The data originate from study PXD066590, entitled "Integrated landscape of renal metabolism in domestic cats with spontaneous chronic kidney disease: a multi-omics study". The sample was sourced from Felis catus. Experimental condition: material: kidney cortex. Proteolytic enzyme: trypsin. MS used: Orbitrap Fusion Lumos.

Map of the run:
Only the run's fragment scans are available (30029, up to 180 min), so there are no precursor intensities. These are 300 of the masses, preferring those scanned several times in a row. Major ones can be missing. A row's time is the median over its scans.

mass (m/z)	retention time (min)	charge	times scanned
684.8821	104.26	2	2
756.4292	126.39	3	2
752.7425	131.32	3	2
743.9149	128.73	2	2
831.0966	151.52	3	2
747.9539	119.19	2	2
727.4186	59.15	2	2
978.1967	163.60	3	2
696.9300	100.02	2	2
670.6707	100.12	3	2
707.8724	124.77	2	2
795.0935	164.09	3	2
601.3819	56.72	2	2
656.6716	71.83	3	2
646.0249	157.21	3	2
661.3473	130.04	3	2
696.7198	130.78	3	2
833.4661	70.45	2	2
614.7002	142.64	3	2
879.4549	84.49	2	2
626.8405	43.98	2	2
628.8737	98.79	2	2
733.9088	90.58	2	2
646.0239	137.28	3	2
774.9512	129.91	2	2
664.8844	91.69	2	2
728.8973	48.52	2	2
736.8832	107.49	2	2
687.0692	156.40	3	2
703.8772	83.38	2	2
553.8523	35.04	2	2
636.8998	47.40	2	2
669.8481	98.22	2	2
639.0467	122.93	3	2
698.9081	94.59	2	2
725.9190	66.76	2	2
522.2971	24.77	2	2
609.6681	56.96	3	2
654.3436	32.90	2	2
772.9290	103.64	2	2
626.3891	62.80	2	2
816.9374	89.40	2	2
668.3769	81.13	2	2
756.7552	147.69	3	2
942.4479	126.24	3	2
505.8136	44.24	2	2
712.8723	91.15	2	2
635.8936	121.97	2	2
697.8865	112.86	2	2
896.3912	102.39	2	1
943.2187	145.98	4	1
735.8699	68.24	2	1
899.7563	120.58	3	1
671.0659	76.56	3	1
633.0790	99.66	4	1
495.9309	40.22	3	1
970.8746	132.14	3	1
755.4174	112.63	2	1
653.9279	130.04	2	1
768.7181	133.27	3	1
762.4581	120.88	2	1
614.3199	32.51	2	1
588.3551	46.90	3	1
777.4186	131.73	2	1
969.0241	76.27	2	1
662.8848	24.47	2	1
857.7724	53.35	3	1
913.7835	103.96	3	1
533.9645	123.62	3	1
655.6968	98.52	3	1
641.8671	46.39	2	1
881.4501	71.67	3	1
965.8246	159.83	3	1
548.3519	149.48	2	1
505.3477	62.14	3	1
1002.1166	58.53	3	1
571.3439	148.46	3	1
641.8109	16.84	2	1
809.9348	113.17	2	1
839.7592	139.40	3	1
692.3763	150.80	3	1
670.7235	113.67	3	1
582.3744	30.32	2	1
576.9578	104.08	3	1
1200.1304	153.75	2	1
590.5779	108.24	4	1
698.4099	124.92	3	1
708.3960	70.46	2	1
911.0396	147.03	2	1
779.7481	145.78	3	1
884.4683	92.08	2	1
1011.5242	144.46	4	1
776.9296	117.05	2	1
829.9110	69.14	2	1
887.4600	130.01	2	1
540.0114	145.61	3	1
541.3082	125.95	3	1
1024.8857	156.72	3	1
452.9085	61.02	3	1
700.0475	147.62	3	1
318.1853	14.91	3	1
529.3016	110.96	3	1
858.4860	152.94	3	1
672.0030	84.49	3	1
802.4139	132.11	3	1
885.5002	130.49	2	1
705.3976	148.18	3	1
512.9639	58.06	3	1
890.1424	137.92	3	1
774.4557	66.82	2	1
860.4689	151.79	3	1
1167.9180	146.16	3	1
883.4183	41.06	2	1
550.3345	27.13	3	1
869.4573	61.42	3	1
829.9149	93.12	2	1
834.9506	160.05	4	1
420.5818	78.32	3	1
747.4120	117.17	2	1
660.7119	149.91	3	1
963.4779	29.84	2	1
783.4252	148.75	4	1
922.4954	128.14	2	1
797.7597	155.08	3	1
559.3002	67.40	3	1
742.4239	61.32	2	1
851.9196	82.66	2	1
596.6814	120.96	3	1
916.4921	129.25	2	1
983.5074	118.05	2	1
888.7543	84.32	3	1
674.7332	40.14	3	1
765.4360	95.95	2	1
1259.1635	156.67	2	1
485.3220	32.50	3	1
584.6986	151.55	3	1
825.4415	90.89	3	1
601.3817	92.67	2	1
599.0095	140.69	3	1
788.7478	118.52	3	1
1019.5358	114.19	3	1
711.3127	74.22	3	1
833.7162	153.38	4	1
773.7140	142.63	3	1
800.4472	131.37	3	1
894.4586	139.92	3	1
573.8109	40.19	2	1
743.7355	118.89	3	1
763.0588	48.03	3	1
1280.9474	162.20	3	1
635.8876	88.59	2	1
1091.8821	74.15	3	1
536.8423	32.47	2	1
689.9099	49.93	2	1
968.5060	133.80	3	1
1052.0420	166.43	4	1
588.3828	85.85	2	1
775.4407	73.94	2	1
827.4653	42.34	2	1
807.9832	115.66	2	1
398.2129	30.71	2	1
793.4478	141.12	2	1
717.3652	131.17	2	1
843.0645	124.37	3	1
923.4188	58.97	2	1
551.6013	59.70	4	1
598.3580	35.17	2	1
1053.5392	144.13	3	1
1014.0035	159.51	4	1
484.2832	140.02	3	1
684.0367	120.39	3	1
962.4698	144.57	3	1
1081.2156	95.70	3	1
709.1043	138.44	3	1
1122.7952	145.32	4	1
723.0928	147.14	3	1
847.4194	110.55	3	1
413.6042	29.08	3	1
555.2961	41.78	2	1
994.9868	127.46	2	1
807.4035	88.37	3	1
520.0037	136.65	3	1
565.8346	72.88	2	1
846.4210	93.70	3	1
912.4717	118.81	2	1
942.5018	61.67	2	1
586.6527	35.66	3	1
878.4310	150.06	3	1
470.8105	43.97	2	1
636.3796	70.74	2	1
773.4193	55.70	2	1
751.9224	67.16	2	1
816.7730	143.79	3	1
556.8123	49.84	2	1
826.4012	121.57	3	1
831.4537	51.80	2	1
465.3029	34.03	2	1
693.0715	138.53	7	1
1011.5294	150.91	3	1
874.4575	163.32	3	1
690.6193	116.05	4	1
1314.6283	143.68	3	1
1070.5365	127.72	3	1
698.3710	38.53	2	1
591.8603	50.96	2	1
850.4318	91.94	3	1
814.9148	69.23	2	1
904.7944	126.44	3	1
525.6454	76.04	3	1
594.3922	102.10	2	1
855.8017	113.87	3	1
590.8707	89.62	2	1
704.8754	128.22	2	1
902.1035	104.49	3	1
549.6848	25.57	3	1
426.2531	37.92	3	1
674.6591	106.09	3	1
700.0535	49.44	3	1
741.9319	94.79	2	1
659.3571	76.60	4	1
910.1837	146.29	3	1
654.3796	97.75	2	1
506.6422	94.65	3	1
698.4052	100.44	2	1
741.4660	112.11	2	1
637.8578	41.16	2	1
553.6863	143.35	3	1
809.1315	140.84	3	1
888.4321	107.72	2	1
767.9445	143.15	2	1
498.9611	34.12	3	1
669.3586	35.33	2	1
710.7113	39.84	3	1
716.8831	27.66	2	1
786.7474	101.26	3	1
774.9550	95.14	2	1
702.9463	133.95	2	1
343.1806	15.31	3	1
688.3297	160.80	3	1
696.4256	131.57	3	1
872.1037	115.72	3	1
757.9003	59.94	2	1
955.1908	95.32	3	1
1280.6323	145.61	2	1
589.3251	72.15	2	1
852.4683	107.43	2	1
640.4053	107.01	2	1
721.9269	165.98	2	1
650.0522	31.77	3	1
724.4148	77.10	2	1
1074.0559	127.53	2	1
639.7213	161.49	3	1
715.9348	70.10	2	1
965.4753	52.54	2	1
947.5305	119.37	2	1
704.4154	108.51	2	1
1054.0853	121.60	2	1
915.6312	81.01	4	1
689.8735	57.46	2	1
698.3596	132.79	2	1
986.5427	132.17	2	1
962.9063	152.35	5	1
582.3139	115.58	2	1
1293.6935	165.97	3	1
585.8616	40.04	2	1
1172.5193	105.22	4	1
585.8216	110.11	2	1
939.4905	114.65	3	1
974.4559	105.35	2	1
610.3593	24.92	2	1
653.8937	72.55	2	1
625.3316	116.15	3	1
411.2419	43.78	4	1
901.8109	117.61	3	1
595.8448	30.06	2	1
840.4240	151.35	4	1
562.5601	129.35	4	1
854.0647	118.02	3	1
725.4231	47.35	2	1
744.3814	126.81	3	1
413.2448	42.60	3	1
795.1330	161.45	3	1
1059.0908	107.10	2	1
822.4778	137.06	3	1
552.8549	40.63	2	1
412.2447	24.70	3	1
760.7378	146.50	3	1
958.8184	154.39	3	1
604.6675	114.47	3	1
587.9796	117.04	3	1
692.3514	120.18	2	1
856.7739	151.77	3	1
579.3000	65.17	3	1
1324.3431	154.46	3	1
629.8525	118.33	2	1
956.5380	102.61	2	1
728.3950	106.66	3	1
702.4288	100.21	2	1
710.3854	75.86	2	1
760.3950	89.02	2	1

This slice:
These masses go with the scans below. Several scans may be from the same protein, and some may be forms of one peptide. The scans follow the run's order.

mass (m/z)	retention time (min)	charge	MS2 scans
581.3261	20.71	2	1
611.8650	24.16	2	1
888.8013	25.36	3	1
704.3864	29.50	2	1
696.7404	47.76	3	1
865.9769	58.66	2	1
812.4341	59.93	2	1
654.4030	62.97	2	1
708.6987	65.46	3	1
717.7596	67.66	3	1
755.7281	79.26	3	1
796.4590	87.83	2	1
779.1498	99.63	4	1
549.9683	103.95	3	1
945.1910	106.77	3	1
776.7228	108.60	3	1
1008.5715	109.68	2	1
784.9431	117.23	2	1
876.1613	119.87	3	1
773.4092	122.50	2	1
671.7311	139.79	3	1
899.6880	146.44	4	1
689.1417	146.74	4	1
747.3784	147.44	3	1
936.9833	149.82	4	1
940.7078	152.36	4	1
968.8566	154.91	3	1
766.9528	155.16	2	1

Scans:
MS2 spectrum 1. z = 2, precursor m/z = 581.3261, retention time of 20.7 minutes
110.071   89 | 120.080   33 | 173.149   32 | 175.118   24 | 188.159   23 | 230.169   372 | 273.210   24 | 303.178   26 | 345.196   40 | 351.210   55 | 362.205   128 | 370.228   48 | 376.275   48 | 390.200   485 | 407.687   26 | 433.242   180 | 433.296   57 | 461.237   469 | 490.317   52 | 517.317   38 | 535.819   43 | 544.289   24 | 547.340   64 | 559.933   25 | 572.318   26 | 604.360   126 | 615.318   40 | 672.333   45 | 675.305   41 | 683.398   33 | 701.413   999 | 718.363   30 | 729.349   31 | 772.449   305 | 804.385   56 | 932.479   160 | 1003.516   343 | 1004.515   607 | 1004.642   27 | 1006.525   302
Ions assigned: 376.275 y1, 433.296 y2, 490.317 y3, 547.340 y4, 604.360 y5, 701.413 y6, 351.210 y6²⁺, 772.449 y7, 390.200 b1, 461.237 b2, 672.333 b5, 729.349 b6, 362.205 a1, 433.242 a2, 572.318 p-H2O²⁺, 230.169 whole tag
First choice: [TMT6plex]-C[Carbamidomethyl]APGGGGK[TMT6plex], firm
Source protein: LIM and SH3 domain protein 1 (LASP1, A0ABI8AEI0)

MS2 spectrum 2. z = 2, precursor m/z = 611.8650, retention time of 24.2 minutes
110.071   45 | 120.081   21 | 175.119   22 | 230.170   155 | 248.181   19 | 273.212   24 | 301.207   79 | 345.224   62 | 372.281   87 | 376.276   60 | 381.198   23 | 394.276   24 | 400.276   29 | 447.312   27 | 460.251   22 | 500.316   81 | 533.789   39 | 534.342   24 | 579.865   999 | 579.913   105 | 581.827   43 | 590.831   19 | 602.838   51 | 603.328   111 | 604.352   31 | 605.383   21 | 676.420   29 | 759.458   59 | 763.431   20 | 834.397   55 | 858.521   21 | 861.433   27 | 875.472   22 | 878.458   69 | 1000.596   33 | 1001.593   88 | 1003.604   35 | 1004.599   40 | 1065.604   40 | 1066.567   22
Ions assigned: 376.276 y1, 534.342 y3, 605.383 y4, 676.420 y5, 301.207 b1, 400.276 b2, 759.458 y6-CH4SO, 858.521 y7-CH4SO, 273.212 a1, 372.281 a2, 579.865 p-CH4SO²⁺, 230.170 whole tag
First choice: [TMT6plex]-AVM[Oxidation]AAGTK[TMT6plex], good
Source protein: Sarcosine dehydrogenase (SARDH, A0ABI7VTS0)

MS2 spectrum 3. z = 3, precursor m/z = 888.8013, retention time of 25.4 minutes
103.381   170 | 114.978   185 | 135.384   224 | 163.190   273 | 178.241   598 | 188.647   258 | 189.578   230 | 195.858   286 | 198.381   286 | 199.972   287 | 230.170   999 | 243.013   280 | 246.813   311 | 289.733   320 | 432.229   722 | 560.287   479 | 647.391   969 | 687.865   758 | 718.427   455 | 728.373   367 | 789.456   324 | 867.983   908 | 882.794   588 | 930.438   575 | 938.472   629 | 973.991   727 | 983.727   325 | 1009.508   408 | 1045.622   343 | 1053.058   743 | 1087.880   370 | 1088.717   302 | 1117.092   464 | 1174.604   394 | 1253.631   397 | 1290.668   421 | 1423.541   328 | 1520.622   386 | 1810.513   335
Ions assigned: 647.391 y4, 718.427 y5, 789.456 y6, 1290.668 y11, 867.983 y13²⁺, 1053.058 y17²⁺, 1117.092 y19²⁺, 1174.604 y20²⁺, 432.229 b2, 560.287 b4, 728.373 b6, 930.438 b8, 687.865 b10²⁺, 938.472 b15²⁺, 973.991 b16²⁺, 1009.508 b17²⁺, 882.794 p-H2O³⁺, 230.170 whole tag
First choice: [TMT6plex]-SDGAPASDSK[TMT6plex]PSSTEAAPSSK[TMT6plex], good
Source protein: Brain abundant membrane attached signal protein 1 (BASP1, A0ABI7YMM6)

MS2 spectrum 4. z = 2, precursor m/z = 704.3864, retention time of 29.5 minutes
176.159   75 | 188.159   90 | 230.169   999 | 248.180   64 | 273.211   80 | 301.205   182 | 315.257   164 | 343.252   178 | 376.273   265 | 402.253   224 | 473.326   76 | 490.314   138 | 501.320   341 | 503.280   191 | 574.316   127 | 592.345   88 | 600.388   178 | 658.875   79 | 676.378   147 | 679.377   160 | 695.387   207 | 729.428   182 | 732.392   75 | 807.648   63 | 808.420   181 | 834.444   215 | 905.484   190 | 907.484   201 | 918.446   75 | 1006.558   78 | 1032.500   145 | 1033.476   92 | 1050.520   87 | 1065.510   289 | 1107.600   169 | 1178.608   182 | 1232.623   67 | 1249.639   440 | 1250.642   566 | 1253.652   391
Ions assigned: 376.273 y1, 490.314 y2, 676.378 y4, 834.444 y6, 905.484 y7, 1065.510 y8, 343.252 b1, 503.280 b2, 574.316 b3, 732.392 b5, 918.446 b7, 1032.500 b8, 315.257 a1, 230.169 whole tag
First choice: [TMT6plex]-LC[Carbamidomethyl]AGTGENK[TMT6plex], firm
Source protein: Lactotransferrin (LTF, A0ABI7ZHK1)
Another precursor seems to contribute: [TMT6plex]-ATVVESSEK[TMT6plex] (2+, m/z 704.41): 402.253 b2, 501.320 b3, 592.345 y3, 600.388 b4, 679.377 y4, 729.428 b5, 808.420 y5, 907.484 y6, 1006.558 y7, 1107.600 y8

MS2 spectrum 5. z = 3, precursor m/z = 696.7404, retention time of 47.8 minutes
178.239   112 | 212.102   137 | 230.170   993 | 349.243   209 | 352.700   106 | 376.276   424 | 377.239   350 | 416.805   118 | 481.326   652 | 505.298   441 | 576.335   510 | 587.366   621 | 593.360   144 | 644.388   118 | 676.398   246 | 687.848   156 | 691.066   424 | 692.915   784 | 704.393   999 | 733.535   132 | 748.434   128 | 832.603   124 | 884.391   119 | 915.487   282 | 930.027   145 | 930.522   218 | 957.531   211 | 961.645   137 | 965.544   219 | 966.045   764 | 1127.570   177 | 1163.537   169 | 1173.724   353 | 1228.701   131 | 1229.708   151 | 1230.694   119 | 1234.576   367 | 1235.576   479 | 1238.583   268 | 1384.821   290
Ions assigned: 376.276 y1, 733.535 y2, 832.603 y3, 416.805 y3²⁺, 961.645 y4, 481.326 y4²⁺, 1173.724 y6, 587.366 y6²⁺, 644.388 y7²⁺, 1384.821 y8, 692.915 y8²⁺, 377.239 b1, 505.298 b2, 576.335 b3, 704.393 b4, 915.487 b6, 1127.570 b8, 748.434 y9-NH3²⁺, 349.243 a1, 676.398 a4, 691.066 p-NH3³⁺, 212.102 PN internal, 230.170 whole tag
First choice: [TMT6plex]-FQAQPNPDEVK[TMT6plex]K[TMT6plex], firm
Source protein: Nudix hydrolase domain-containing protein (NUDT7, A0ABI7WP96)

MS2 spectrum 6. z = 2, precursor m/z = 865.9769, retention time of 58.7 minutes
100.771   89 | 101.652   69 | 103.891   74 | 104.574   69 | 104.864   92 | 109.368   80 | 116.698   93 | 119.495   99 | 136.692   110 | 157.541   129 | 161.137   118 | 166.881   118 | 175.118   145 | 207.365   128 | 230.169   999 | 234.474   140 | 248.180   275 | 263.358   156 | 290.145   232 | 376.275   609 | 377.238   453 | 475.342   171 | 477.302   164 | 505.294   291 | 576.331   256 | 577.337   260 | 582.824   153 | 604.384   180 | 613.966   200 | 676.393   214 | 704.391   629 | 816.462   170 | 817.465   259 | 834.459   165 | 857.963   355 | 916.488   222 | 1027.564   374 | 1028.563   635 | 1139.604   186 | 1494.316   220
Relative to scan 5, the neutral mass is about 357.26 Da lighter. The peaks in common include that scan's b1, b2, b3, b4 and y1. Moved by the same mass: scan 5's y3 to 475.342 (y2 here), y4 to 604.384 (y3 here), y6 to 816.462 (y5 here), y8 to 1027.564 (y7 here).
Ions assigned: 376.275 y1, 475.342 y2, 604.384 y3, 816.462 y5, 1027.564 y7, 377.238 b1, 505.294 b2, 576.331 b3, 704.391 b4, 477.302 a2, 676.393 a4, 230.169 whole tag
First choice: [TMT6plex]-FQAQPNPDEVK[TMT6plex], firm
Source protein: Nudix hydrolase domain-containing protein (NUDT7, A0ABI7WP96)

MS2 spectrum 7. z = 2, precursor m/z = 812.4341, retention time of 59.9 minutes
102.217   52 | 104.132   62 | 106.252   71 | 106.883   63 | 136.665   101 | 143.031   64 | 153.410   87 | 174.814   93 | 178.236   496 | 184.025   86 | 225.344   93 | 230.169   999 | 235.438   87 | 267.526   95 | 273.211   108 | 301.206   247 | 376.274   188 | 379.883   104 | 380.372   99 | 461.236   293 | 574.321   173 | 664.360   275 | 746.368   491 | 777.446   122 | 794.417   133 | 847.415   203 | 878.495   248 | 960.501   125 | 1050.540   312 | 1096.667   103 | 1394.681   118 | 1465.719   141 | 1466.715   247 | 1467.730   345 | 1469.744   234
Ions assigned: 376.274 y1, 664.360 y3, 777.446 y4, 878.495 y5, 1050.540 y7, 301.206 b1, 461.236 b2, 574.321 b3, 746.368 b5, 847.415 b6, 960.501 b7, 273.211 a1, 230.169 whole tag
First choice: [TMT6plex]-AC[Carbamidomethyl]IGDTLC[Carbamidomethyl]QK[TMT6plex], firm
Source protein: Ubiquitin-activating enzyme E1 C-terminal domain-containing protein (UBA6, A0ABI7XLC8)

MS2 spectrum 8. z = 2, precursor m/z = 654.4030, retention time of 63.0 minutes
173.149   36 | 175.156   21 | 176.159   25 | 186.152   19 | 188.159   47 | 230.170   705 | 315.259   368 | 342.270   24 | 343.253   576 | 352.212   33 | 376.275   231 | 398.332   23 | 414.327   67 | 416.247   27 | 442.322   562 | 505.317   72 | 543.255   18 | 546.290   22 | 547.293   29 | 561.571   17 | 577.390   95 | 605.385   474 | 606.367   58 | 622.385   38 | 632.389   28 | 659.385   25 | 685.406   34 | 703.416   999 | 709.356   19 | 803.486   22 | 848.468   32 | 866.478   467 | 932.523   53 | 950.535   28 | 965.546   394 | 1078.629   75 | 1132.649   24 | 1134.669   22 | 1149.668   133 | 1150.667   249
Ions assigned: 376.275 y1, 505.317 y2, 606.367 y3, 703.416 y4, 352.212 y4²⁺, 866.478 y5, 965.546 y6, 343.253 b1, 442.322 b2, 605.385 b3, 803.486 b5, 932.523 b6, 685.406 y4-H2O, 848.468 y5-H2O, 315.259 a1, 414.327 a2, 577.390 a3, 230.170 whole tag
First choice: [TMT6plex]-IVYPTEK[TMT6plex], firm
Source protein: LIM and SH3 domain protein 1 (LASP1, A0ABI8AEI0)

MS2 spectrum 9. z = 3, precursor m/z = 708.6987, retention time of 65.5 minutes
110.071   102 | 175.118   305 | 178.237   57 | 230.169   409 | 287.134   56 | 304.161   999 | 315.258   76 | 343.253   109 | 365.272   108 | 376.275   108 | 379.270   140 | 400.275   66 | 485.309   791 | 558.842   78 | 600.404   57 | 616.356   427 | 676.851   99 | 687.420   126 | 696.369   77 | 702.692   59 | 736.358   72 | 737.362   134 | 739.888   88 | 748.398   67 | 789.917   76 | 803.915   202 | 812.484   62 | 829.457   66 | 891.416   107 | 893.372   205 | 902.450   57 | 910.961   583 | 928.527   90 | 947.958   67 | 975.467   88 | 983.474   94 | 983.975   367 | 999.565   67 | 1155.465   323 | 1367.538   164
Ions assigned: 175.118 y1, 304.161 y2, 893.372 y7, 1155.465 y9, 1367.538 y11, 891.416 y13²⁺, 343.253 b1, 400.275 b2, 379.270 b3²⁺, 485.309 b5²⁺, 558.842 b6²⁺, 616.356 b7²⁺, 696.369 b8²⁺, 739.888 b9²⁺, 803.915 b10²⁺, 910.961 b12²⁺, 287.134 y2-NH3, 902.450 b12-NH3²⁺, 315.258 a1, 702.692 p-H2O³⁺, 230.169 whole tag
First choice: [TMT6plex]-LGK[TMT6plex]PDFDC[Carbamidomethyl]SQVDER, firm
Source protein: Sulfhydryl oxidase (GFER, A0ABI7W9Q8)

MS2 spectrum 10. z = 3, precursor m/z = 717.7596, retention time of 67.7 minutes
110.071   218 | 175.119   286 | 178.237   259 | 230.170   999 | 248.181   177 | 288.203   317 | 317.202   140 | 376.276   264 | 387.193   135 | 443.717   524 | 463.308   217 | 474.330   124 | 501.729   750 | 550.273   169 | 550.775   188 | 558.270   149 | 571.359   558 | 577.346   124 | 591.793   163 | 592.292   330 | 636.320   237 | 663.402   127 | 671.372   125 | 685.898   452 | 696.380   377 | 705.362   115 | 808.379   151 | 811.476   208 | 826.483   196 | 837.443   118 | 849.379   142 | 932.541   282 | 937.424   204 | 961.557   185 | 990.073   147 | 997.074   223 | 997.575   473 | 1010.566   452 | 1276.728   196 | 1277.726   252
Ions assigned: 175.119 y1, 288.203 y2, 826.483 y7, 1010.566 y9, 671.372 b6, 571.359 b8²⁺, 663.402 b10²⁺, 811.476 b13²⁺, 932.541 b15²⁺, 230.170 whole tag
First choice: [TMT6plex]-AQAGGGLK[TMT6plex]PSPAQLELR, good
Source protein: Pyridoxal kinase (PDXK, A0ABI7XNQ4)

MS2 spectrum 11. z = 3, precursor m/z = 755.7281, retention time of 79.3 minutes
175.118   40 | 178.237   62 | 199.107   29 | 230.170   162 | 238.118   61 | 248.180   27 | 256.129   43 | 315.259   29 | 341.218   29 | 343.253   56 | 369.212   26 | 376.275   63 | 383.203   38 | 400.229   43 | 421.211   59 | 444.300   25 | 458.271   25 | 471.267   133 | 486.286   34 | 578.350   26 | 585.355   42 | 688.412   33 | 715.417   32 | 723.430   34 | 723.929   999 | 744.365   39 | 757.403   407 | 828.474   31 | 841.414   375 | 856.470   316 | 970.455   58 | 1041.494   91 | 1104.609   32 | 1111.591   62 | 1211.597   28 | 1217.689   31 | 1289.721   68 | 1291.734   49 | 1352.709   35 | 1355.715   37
Ions assigned: 175.118 y1, 400.229 y3, 471.267 y4, 744.365 y7, 841.414 y8, 421.211 y8²⁺, 970.455 y9, 1041.494 y10, 1211.597 y12, 486.286 b3, 585.355 b4, 757.403 b6, 856.470 b7, 1111.591 b10, 383.203 y3-NH3, 828.474 a7, 199.107 PT internal, 238.118 PTG-H2O internal, 256.129 PTG internal, 369.212 PTGL internal, 230.170 whole tag
First choice: [TMT6plex]-AQGVGDVPTGLAEPGTDAPQR, firm
Source protein: PPM-type phosphatase domain-containing protein (PPM1F, A0ABI8A8B7)

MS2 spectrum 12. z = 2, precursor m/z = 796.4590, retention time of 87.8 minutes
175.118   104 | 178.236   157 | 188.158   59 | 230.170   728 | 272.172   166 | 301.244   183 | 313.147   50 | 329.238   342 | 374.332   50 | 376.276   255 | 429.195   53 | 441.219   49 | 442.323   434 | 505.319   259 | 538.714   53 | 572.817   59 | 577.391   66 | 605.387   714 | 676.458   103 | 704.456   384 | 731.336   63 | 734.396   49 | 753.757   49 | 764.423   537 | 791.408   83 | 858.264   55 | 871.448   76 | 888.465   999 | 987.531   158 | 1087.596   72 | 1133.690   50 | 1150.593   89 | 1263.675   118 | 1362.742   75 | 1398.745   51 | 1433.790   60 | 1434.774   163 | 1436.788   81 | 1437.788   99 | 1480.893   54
Ions assigned: 376.276 y1, 505.319 y2, 734.396 y4, 791.408 y5, 888.465 y6, 987.531 y7, 1150.593 y8, 1263.675 y9, 329.238 b1, 442.323 b2, 605.387 b3, 704.456 b4, 1087.596 b8, 301.244 a1, 577.391 a3, 676.458 a4, 230.170 whole tag
First choice: [TMT6plex]-VLYVPGNDEK[TMT6plex], firm
Source protein: Citramalyl-CoA lyase (CLYBL, A0ABI7WN51)

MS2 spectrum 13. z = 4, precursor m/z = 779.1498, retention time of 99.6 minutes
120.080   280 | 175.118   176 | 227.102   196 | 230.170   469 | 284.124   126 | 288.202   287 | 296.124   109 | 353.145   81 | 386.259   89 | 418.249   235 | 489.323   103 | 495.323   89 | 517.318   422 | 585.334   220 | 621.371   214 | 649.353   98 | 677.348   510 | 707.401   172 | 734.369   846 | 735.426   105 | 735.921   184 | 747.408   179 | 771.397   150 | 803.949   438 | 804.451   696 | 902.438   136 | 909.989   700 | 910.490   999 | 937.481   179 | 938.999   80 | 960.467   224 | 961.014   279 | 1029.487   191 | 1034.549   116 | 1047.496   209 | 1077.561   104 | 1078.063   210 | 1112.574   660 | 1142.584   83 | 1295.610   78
Ions assigned: 175.118 y1, 288.202 y2, 585.334 y5, 771.397 y7, 902.438 y8, 1112.574 y10, 735.426 y11²⁺, 803.949 y12²⁺, 909.989 y14²⁺, 1077.561 y17²⁺, 418.249 b2, 517.318 b3, 677.348 b4, 734.369 b5, 960.467 b7, 1047.496 b8, 1295.610 b10, 1029.487 b8-H2O, 489.323 a3, 649.353 a4, 227.102 PE internal, 284.124 GPE internal, 495.323 HK[TMT6plex] internal, 707.401 PDHK[TMT6plex] internal, 804.451 PDHK[TMT6plex]P internal, 120.080 F immonium, 230.170 whole tag, 910.490 y14²⁺ isotope, 1078.063 y17²⁺ isotope
First choice: [TMT6plex]-STVC[Carbamidomethyl]GPESFTPDHK[TMT6plex]PLMGEAPELR, firm
Source protein: Sarcosine dehydrogenase (SARDH, A0ABI7VTS0)

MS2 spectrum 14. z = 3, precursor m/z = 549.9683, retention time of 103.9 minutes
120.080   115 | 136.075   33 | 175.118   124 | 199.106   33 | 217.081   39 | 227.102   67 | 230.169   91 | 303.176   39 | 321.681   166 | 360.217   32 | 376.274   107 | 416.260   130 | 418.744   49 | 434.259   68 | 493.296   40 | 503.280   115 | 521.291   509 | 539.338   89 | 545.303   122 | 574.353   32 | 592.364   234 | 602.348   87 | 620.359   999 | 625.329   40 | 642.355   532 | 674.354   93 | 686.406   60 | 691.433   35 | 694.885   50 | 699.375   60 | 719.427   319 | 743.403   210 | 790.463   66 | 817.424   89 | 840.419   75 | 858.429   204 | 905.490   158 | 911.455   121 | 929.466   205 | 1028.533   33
Ions assigned: 175.118 y1, 303.176 y2, 416.260 y3, 545.303 y4, 642.355 y5, 321.681 y5²⁺, 743.403 y6, 858.429 y7, 929.466 y8, 1028.533 y9, 434.259 b2, 521.291 b3, 620.359 b4, 719.427 b5, 790.463 b6, 905.490 b7, 625.329 y5-NH3, 840.419 y7-H2O, 911.455 y8-H2O, 503.280 b3-H2O, 602.348 b4-H2O, 493.296 a3, 592.364 a4, 691.433 a5, 199.106 TP internal, 217.081 DT internal, 227.102 PE internal, 120.080 F immonium, 230.169 whole tag
First choice: [TMT6plex]-GFSVVADTPELQR, firm
Source protein: LIM and SH3 domain protein 1 (LASP1, A0ABI8AEI0)

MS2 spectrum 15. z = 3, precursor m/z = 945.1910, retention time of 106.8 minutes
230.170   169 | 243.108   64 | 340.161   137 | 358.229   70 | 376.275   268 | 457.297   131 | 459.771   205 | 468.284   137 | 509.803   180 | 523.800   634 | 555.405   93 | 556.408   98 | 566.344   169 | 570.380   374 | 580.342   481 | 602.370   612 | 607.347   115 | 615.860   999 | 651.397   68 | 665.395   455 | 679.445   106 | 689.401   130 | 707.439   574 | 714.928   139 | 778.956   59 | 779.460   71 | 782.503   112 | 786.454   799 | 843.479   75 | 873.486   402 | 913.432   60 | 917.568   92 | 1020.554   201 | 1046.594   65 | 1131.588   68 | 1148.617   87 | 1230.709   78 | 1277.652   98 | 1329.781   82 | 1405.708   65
Ions assigned: 376.275 y1, 602.370 y3, 689.401 y4, 786.454 y5, 873.486 y6, 1020.554 y7, 1148.617 y8, 1277.652 y9, 1405.708 y10, 358.229 b1, 457.297 b2, 570.380 b3, 707.439 b4, 459.771 b6²⁺, 1046.594 b7, 523.800 b7²⁺, 580.342 b8²⁺, 1230.709 b9, 615.860 b9²⁺, 1329.781 b10, 665.395 b10²⁺, 714.928 b11²⁺, 778.956 b12²⁺, 843.479 b13²⁺, 1131.588 y8-NH3, 607.347 b9-NH3²⁺, 679.445 a4, 243.108 NQ internal, 340.161 PNQ internal, 230.170 whole tag, 779.460 b12²⁺ isotope
First choice: [TMT6plex]-QVIHPNQIAVVQEQFSPSPEK[TMT6plex], firm
Source protein: Citramalyl-CoA lyase (CLYBL, A0ABI7WN51)

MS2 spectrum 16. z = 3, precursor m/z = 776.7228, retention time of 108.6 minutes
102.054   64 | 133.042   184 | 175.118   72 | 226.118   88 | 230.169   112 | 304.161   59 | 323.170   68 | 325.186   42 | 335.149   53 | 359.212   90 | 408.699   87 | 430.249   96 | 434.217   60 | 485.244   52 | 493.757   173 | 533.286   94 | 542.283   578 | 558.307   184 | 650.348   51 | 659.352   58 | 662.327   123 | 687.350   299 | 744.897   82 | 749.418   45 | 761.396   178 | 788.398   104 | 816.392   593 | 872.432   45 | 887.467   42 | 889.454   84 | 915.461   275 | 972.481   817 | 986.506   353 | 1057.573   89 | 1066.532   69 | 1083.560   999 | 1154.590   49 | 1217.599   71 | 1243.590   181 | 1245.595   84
Ions assigned: 175.118 y1, 335.149 y2, 434.217 y3, 533.286 y4, 662.327 y5, 761.396 y6, 889.454 y7, 986.506 y8, 493.757 y8²⁺, 1083.560 y9, 542.283 y9²⁺, 1243.590 y10, 359.212 b1, 430.249 b2, 558.307 b3, 687.350 b4, 816.392 b5, 915.461 b6, 972.481 b7, 1245.595 b9, 872.432 y7-NH3, 485.244 y8-NH3²⁺, 1066.532 y9-NH3, 659.352 a4, 788.398 a5, 887.467 a6, 1217.599 a9, 226.118 PQ internal, 323.170 PPQ internal, 325.186 PQV internal, 650.348 PPQVEV internal, 102.054 E immonium, 133.042 C(cam) immonium, 230.169 whole tag
First choice: [TMT6plex]-EAQEEVGLC[Carbamidomethyl]PPQVEVVC[Carbamidomethyl]R, firm
Source protein: Nudix hydrolase domain-containing protein (NUDT7, A0ABI7WP96)

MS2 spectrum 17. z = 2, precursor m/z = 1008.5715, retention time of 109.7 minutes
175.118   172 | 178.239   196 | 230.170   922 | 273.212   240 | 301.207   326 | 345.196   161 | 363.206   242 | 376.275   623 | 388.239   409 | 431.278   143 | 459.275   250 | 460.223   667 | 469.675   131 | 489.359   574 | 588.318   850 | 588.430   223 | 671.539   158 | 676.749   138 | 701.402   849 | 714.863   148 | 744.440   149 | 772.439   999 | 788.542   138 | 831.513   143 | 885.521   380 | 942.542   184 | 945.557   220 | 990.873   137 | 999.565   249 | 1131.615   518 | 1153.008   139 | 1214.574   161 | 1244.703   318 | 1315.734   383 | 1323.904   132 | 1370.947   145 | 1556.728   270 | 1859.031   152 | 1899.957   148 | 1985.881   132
Ions assigned: 376.275 y1, 1131.615 y9, 1244.703 y10, 1315.734 y11, 459.275 b2, 588.318 b3, 701.402 b4, 772.439 b5, 885.521 b6, 431.278 a2, 744.440 a5, 999.565 p-H2O²⁺, 230.170 whole tag
First choice: [TMT6plex]-TQELALEVQGLGDGK[TMT6plex], tentative / [TMT6plex]-TQELLAEVQGLGDGK[TMT6plex], speculative

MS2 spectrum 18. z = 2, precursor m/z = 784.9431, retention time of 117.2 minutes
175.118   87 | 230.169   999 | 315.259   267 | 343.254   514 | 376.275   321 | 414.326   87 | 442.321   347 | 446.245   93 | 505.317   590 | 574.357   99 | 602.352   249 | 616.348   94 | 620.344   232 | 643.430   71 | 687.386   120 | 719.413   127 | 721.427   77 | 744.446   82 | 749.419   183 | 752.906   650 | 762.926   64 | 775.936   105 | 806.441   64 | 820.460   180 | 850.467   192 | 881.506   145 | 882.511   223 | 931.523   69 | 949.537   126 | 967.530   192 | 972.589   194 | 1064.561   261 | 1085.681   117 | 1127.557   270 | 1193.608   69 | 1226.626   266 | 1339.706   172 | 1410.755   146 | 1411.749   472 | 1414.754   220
Ions assigned: 376.275 y1, 505.317 y2, 620.344 y3, 719.413 y4, 820.460 y5, 967.530 y6, 1127.557 y7, 1226.626 y8, 343.254 b1, 442.321 b2, 602.352 b3, 749.419 b4, 850.467 b5, 949.537 b6, 1064.561 b7, 1193.608 b8, 931.523 b6-H2O, 315.259 a1, 414.326 a2, 574.357 a3, 721.427 a4, 775.936 p-H2O²⁺, 230.169 whole tag
First choice: [TMT6plex]-LVC[Carbamidomethyl]FTVDEK[TMT6plex], firm
Source protein: Sarcosine dehydrogenase (SARDH, A0ABI7VTS0)

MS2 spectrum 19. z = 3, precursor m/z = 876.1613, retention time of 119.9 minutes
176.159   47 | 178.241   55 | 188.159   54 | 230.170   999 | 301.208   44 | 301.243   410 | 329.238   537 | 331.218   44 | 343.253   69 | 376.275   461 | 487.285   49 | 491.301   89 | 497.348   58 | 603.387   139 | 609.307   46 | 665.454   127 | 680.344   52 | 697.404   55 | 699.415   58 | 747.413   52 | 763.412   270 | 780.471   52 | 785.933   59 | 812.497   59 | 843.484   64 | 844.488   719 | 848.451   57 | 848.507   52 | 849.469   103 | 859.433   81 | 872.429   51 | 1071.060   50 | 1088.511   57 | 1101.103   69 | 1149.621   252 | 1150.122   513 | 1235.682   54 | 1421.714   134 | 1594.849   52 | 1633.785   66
Ions assigned: 376.275 y1, 491.301 y2, 849.469 y5, 1421.714 y11, 1633.785 y13, 1101.103 y16²⁺, 1149.621 y17²⁺, 329.238 b1, 497.348 b5²⁺, 603.387 b7²⁺, 301.243 a1, 665.454 PPIK[TMT6plex] internal, 230.170 whole tag, 1150.122 y17²⁺ isotope
First choice: [TMT6plex]-VPPIK[TMT6plex]PN[Deamidated]AGEESVMNLDK[TMT6plex], good
Source protein: Succinate dehydrogenase [ubiquinone] flavoprotein subunit, mitochondrial (SDHA, A0ABI7VTC6)

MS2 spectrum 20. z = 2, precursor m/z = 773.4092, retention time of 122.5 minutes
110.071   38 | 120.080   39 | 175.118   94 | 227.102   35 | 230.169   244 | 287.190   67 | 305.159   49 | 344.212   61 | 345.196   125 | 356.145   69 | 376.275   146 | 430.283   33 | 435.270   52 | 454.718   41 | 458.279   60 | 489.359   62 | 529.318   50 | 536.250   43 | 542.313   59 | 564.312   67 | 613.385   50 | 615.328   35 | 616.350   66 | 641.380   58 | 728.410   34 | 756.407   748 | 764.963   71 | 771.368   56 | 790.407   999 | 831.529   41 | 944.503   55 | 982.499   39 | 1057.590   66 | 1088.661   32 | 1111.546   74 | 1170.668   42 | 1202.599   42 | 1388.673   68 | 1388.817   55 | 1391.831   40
Ions assigned: 175.118 y1, 435.270 y3, 564.312 y4, 790.407 y6, 1202.599 y10, 287.190 b1, 344.212 b2, 542.313 b4, 641.380 b5, 756.407 b6, 982.499 b8, 1111.546 b9, 305.159 y2-NH3, 613.385 a5, 728.410 a6, 227.102 PE internal, 356.145 PEE internal, 120.080 F immonium, 230.169 whole tag
First choice: [TMT6plex]-GGPTVDPEELFR, firm
Source protein: DnaJ heat shock protein family (Hsp40) member A3 (DNAJA3, A0ABI7WH61)

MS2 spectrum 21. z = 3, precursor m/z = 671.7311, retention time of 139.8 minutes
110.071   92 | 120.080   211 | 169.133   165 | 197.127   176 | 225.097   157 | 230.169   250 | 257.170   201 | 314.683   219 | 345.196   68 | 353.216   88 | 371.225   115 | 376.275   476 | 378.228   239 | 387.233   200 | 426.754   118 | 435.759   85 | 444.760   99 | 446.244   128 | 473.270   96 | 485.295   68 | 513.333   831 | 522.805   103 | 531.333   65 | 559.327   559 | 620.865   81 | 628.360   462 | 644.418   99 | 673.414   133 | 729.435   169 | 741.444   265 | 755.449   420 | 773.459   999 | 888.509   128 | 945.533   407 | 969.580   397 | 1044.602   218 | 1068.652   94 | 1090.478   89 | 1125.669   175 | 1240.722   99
Ions assigned: 376.275 y1, 513.333 y2, 257.170 y2²⁺, 628.360 y3, 314.683 y3²⁺, 741.444 y4, 371.225 y4²⁺, 888.509 y5, 444.760 y5²⁺, 945.533 y6, 473.270 y6²⁺, 1044.602 y7, 522.805 y7²⁺, 1240.722 y9, 620.865 y9²⁺, 345.196 b1, 446.244 b2, 559.327 b3, 773.459 b5, 969.580 b7, 1068.652 b8, 1125.669 b9, 435.759 y5-H2O²⁺, 755.449 b5-H2O, 531.333 a3, 169.133 PV-CO internal, 197.127 PV internal, 353.216 PVVG internal, 110.071 H immonium, 120.080 F immonium, 230.169 whole tag
First choice: [TMT6plex]-DTLITPVVGFIDHK[TMT6plex], firm
Source protein: Nudix hydrolase domain-containing protein (NUDT7, A0ABI7WP96)

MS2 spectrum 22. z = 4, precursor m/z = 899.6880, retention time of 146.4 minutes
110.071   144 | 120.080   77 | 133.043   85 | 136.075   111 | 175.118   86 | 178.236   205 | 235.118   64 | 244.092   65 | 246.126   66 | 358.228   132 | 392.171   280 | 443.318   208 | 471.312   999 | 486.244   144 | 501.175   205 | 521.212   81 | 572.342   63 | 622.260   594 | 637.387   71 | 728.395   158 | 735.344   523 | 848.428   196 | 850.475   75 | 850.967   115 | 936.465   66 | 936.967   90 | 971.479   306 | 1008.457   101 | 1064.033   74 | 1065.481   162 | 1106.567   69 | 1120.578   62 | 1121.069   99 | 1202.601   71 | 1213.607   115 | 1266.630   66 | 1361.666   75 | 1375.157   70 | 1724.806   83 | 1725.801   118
Ions assigned: 175.118 y1, 392.171 y3, 521.212 y4, 622.260 y5, 735.344 y6, 848.428 y7, 1008.457 y8, 1065.481 y9, 1724.806 y16, 358.228 b2, 471.312 b3, 728.395 b5, 971.479 b7, 1213.607 b9, 936.465 b14²⁺, 1064.033 b17²⁺, 1120.578 b18²⁺, 443.318 a3, 235.118 HP internal, 244.092 QD internal, 501.175 PC[Carbamidomethyl]QD internal, 110.071 H immonium, 120.080 F immonium, 133.043 C(cam) immonium, 136.075 Y immonium, 936.967 b14²⁺ isotope, 1725.801 y16 isotope
First choice: [TMT6plex]-AGLPC[Carbamidomethyl]QDLEFVQFHPTGIYGAGC[Carbamidomethyl]LITEGC[Carbamidomethyl]R, firm
Source protein: Succinate dehydrogenase [ubiquinone] flavoprotein subunit, mitochondrial (SDHA, A0ABI7VTC6)

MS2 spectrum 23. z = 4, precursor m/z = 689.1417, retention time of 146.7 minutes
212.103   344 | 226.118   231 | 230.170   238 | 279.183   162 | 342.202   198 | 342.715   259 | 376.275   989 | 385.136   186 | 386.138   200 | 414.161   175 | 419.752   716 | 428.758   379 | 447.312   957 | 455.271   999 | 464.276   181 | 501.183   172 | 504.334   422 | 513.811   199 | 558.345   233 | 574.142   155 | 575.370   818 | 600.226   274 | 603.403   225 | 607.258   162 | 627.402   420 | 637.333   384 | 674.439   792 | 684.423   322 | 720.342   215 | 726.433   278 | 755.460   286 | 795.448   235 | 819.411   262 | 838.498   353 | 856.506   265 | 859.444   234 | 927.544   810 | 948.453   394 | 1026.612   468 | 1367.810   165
Ions assigned: 376.275 y1, 447.312 y2, 575.370 y3, 674.439 y4, 637.333 y10²⁺, 627.402 b4, 684.423 b5, 755.460 b6, 856.506 b7, 927.544 b8, 1026.612 b9, 1367.810 b12, 558.345 y3-NH3, 838.498 b7-H2O, 212.103 PN internal, 342.202 LLD internal, 414.161 PNSD internal, 600.226 PNSDGE internal, 230.170 whole tag
First choice: [TMT6plex]-LVGQGATAVLLDLPNSDGEVQAK[TMT6plex], firm
Source protein: Ketoreductase domain-containing protein (HSD17B10, A0ABI7W894)

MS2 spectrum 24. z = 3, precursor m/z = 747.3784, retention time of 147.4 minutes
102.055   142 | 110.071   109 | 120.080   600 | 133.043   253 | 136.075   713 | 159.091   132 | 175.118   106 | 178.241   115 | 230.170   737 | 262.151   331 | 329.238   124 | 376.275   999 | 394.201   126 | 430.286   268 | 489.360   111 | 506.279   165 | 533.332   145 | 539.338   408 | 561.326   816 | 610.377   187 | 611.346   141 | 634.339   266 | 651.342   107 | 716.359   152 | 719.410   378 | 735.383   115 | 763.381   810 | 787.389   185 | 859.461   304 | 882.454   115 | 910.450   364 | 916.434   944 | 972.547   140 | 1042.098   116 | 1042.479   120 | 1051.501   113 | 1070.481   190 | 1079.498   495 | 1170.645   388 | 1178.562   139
Ions assigned: 175.118 y1, 262.151 y2, 859.461 y7, 972.547 y8, 1170.645 y10, 506.279 b2, 634.339 b3, 763.381 b4, 910.450 b5, 1070.481 b6, 735.383 a4, 882.454 a5, 1042.479 a6, 102.055 E immonium, 120.080 F immonium, 133.043 C(cam) immonium, 230.170 whole tag
First choice: [TMT6plex]-EFQEFC[Carbamidomethyl]PTILQQLDSR, firm
Source protein: Metal cation symporter ZIP14 (SLC39A14, A0ABI7ZSG1)

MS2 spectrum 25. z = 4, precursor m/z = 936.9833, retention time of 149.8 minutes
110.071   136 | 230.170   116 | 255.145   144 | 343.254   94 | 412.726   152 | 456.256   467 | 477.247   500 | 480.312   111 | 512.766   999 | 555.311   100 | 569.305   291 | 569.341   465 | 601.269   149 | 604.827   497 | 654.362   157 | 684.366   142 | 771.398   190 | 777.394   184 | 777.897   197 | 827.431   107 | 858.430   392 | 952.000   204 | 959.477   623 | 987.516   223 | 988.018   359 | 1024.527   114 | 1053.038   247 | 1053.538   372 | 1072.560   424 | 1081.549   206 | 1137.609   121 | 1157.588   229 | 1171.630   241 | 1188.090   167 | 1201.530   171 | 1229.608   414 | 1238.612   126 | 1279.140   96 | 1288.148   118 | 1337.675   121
Ions assigned: 456.256 y4, 569.341 y5, 684.366 y6, 771.398 y7, 858.430 y8, 959.477 y9, 1072.560 y10, 1171.630 y11, 343.254 b1, 480.312 b2, 412.726 b5²⁺, 477.247 b6²⁺, 1024.527 b7, 512.766 b7²⁺, 1137.609 b8, 569.305 b8²⁺, 604.827 b9²⁺, 654.362 b10²⁺, 777.394 b12²⁺, 952.000 b15²⁺, 987.516 b16²⁺, 1053.038 b17²⁺, 1081.549 b18²⁺, 255.145 y2-NH3, 1229.608 b21-NH3²⁺, 1279.140 b22-NH3²⁺, 110.071 H immonium, 230.170 whole tag, 777.897 b12²⁺ isotope, 988.018 b16²⁺ isotope, 1053.538 b17²⁺ isotope
First choice: [TMT6plex]-IHSQEEALAVMDVLHAMGPDTVVITSSDLPSPR, firm
Source protein: Pyridoxal kinase (PDXK, A0ABI7XNQ4)

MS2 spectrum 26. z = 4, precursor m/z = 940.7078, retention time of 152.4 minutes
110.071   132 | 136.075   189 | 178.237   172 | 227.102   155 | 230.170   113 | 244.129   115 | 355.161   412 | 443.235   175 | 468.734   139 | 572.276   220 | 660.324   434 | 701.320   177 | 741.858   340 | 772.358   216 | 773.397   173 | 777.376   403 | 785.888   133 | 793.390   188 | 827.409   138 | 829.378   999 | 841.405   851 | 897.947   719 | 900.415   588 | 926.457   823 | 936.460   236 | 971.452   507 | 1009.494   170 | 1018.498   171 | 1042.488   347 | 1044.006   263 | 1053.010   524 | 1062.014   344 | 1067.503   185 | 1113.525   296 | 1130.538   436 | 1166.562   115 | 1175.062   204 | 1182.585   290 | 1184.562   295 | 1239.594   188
Ions assigned: 443.235 y5, 572.276 y6, 701.320 y7, 772.358 y8, 829.378 y9, 900.415 y10, 971.452 y11, 1042.488 y12, 1113.525 y13, 1184.562 y14, 793.390 b5, 1182.585 b8, 660.324 b9²⁺, 741.858 b10²⁺, 777.376 b11²⁺, 841.405 b12²⁺, 897.947 b13²⁺, 926.457 b14²⁺, 1018.498 b16²⁺, 1062.014 b17²⁺, 1175.062 b19²⁺, 1166.562 y14-H2O, 1009.494 b16-H2O²⁺, 1053.010 b17-H2O²⁺, 227.102 PE internal, 355.161 PEQ internal, 110.071 H immonium, 136.075 Y immonium, 230.170 whole tag
First choice: [TMT6plex]-DYLGDFIEHYAQLGPSSPEQVAAAAAGAEEGGGPR, firm
Source protein: Purine rich element binding protein B (PURB, A0ABI7XAG7)

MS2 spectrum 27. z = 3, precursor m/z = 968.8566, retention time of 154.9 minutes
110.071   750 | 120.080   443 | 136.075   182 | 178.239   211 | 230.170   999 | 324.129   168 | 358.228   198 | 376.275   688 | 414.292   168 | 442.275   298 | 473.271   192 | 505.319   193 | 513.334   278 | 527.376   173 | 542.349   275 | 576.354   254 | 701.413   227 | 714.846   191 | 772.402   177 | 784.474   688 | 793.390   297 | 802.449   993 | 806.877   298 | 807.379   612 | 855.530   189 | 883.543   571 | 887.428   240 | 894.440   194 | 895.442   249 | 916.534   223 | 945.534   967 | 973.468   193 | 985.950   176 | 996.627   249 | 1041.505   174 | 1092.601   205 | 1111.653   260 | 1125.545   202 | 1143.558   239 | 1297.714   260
Ions assigned: 376.275 y1, 513.334 y2, 701.413 y4, 945.534 y6, 473.271 y6²⁺, 1092.601 y7, 414.292 b2, 527.376 b3, 784.474 b5, 883.543 b6, 996.627 b7, 1111.653 b8, 1297.714 b10, 110.071 H immonium, 120.080 F immonium, 230.170 whole tag
First choice: [TMT6plex]-AILQEVLDADLSNEAFPFSTHK[TMT6plex] isolated at M+1, firm
Source protein: Sarcosine dehydrogenase (SARDH, A0ABI7VTS0)

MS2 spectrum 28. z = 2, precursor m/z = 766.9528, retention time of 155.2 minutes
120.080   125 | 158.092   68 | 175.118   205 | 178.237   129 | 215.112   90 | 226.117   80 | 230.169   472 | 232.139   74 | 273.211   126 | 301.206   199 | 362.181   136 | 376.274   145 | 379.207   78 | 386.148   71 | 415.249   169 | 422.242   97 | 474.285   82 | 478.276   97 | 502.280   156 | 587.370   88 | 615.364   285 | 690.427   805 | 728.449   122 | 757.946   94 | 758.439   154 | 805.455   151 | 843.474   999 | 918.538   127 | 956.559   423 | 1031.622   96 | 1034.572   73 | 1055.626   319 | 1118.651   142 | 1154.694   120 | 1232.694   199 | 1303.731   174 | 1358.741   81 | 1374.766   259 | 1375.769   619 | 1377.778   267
Ions assigned: 175.118 y1, 232.139 y2, 379.207 y3, 478.276 y4, 690.427 y6, 805.455 y7, 918.538 y8, 1031.622 y9, 1118.651 y10, 1232.694 y11, 301.206 b1, 415.249 b2, 502.280 b3, 615.364 b4, 728.449 b5, 843.474 b6, 956.559 b7, 1055.626 b8, 1154.694 b9, 158.092 y1-NH3, 215.112 y2-NH3, 362.181 y3-NH3, 273.211 a1, 474.285 a3, 587.370 a4, 757.946 p-H2O²⁺, 758.439 p-NH3²⁺, 120.080 F immonium, 230.169 whole tag
First choice: [TMT6plex]-ANSLLDLVVFGR, firm
Source protein: Succinate dehydrogenase [ubiquinone] flavoprotein subunit, mitochondrial (SDHA, A0ABI7VTC6)

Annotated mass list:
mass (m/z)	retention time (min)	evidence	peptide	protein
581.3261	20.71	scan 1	[TMT6plex]-C[Carbamidomethyl]APGGGGK[TMT6plex]	LASP1
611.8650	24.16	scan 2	[TMT6plex]-AVM[Oxidation]AAGTK[TMT6plex]	SARDH
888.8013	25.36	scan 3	[TMT6plex]-SDGAPASDSK[TMT6plex]PSSTEAAPSSK[TMT6plex]	BASP1
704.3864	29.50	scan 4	[TMT6plex]-LC[Carbamidomethyl]AGTGENK[TMT6plex]	LTF
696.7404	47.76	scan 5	[TMT6plex]-FQAQPNPDEVK[TMT6plex]K[TMT6plex]	NUDT7
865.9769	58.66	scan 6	[TMT6plex]-FQAQPNPDEVK[TMT6plex]	NUDT7
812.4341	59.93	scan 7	[TMT6plex]-AC[Carbamidomethyl]IGDTLC[Carbamidomethyl]QK[TMT6plex]	UBA6
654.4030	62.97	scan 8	[TMT6plex]-IVYPTEK[TMT6plex]	LASP1
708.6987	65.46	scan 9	[TMT6plex]-LGK[TMT6plex]PDFDC[Carbamidomethyl]SQVDER	GFER
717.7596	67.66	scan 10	[TMT6plex]-AQAGGGLK[TMT6plex]PSPAQLELR	PDXK
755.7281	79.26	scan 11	[TMT6plex]-AQGVGDVPTGLAEPGTDAPQR	PPM1F
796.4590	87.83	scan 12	[TMT6plex]-VLYVPGNDEK[TMT6plex]	CLYBL
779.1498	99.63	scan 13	[TMT6plex]-STVC[Carbamidomethyl]GPESFTPDHK[TMT6plex]PLMGEAPELR	SARDH
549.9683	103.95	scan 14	[TMT6plex]-GFSVVADTPELQR	LASP1
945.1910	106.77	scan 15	[TMT6plex]-QVIHPNQIAVVQEQFSPSPEK[TMT6plex]	CLYBL
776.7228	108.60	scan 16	[TMT6plex]-EAQEEVGLC[Carbamidomethyl]PPQVEVVC[Carbamidomethyl]R	NUDT7
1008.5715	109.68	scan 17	[TMT6plex]-TQELALEVQGLGDGK[TMT6plex] (uncertain)	-
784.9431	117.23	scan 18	[TMT6plex]-LVC[Carbamidomethyl]FTVDEK[TMT6plex]	SARDH
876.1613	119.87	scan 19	[TMT6plex]-VPPIK[TMT6plex]PN[Deamidated]AGEESVMNLDK[TMT6plex]	SDHA
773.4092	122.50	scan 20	[TMT6plex]-GGPTVDPEELFR	DNAJA3
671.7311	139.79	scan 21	[TMT6plex]-DTLITPVVGFIDHK[TMT6plex]	NUDT7
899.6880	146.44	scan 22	[TMT6plex]-AGLPC[Carbamidomethyl]QDLEFVQFHPTGIYGAGC[Carbamidomethyl]LITEGC[Carbamidomethyl]R	SDHA
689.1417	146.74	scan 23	[TMT6plex]-LVGQGATAVLLDLPNSDGEVQAK[TMT6plex]	HSD17B10
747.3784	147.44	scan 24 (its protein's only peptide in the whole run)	[TMT6plex]-EFQEFC[Carbamidomethyl]PTILQQLDSR	SLC39A14 (rests on one peptide)
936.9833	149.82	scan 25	[TMT6plex]-IHSQEEALAVMDVLHAMGPDTVVITSSDLPSPR	PDXK
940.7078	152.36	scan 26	[TMT6plex]-DYLGDFIEHYAQLGPSSPEQVAAAAAGAEEGGGPR	PURB
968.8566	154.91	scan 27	[TMT6plex]-AILQEVLDADLSNEAFPFSTHK[TMT6plex] isolated at M+1	SARDH
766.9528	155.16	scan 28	[TMT6plex]-ANSLLDLVVFGR	SDHA

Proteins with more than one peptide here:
- Scans 1, 8 and 14: 3 peptides of LIM and SH3 domain protein 1 (LASP1, A0ABI8AEI0). These scans cover residues 11-17, 97-109 and 198-205 of its 261 residues.
- Scans 2, 13, 18 and 27: 4 peptides of Sarcosine dehydrogenase (SARDH, A0ABI7VTS0). These scans cover residues 448-471, 762-783, 820-827 and 895-903 of its 988 residues.
- Scans 5, 6, 16 and 21: 4 peptides of Nudix hydrolase domain-containing protein (NUDT7, A0ABI7WP96). These scans cover residues 92-109 and 118-143 of its 238 residues.
- Scans 10 and 25: 2 peptides of Pyridoxal kinase (PDXK, A0ABI7XNQ4). These scans cover residues 162-194 and 276-292 of its 312 residues.
- Scans 12 and 15: 2 peptides of Citramalyl-CoA lyase (CLYBL, A0ABI7WN51). These scans cover residues 139-148 and 361-381 of its 431 residues.
- Scans 19, 22 and 28: 3 peptides of Succinate dehydrogenase [ubiquinone] flavoprotein subunit, mitochondrial (SDHA, A0ABI7VTC6). These scans cover residues 295-324, 466-477 and 493-510 of its 676 residues.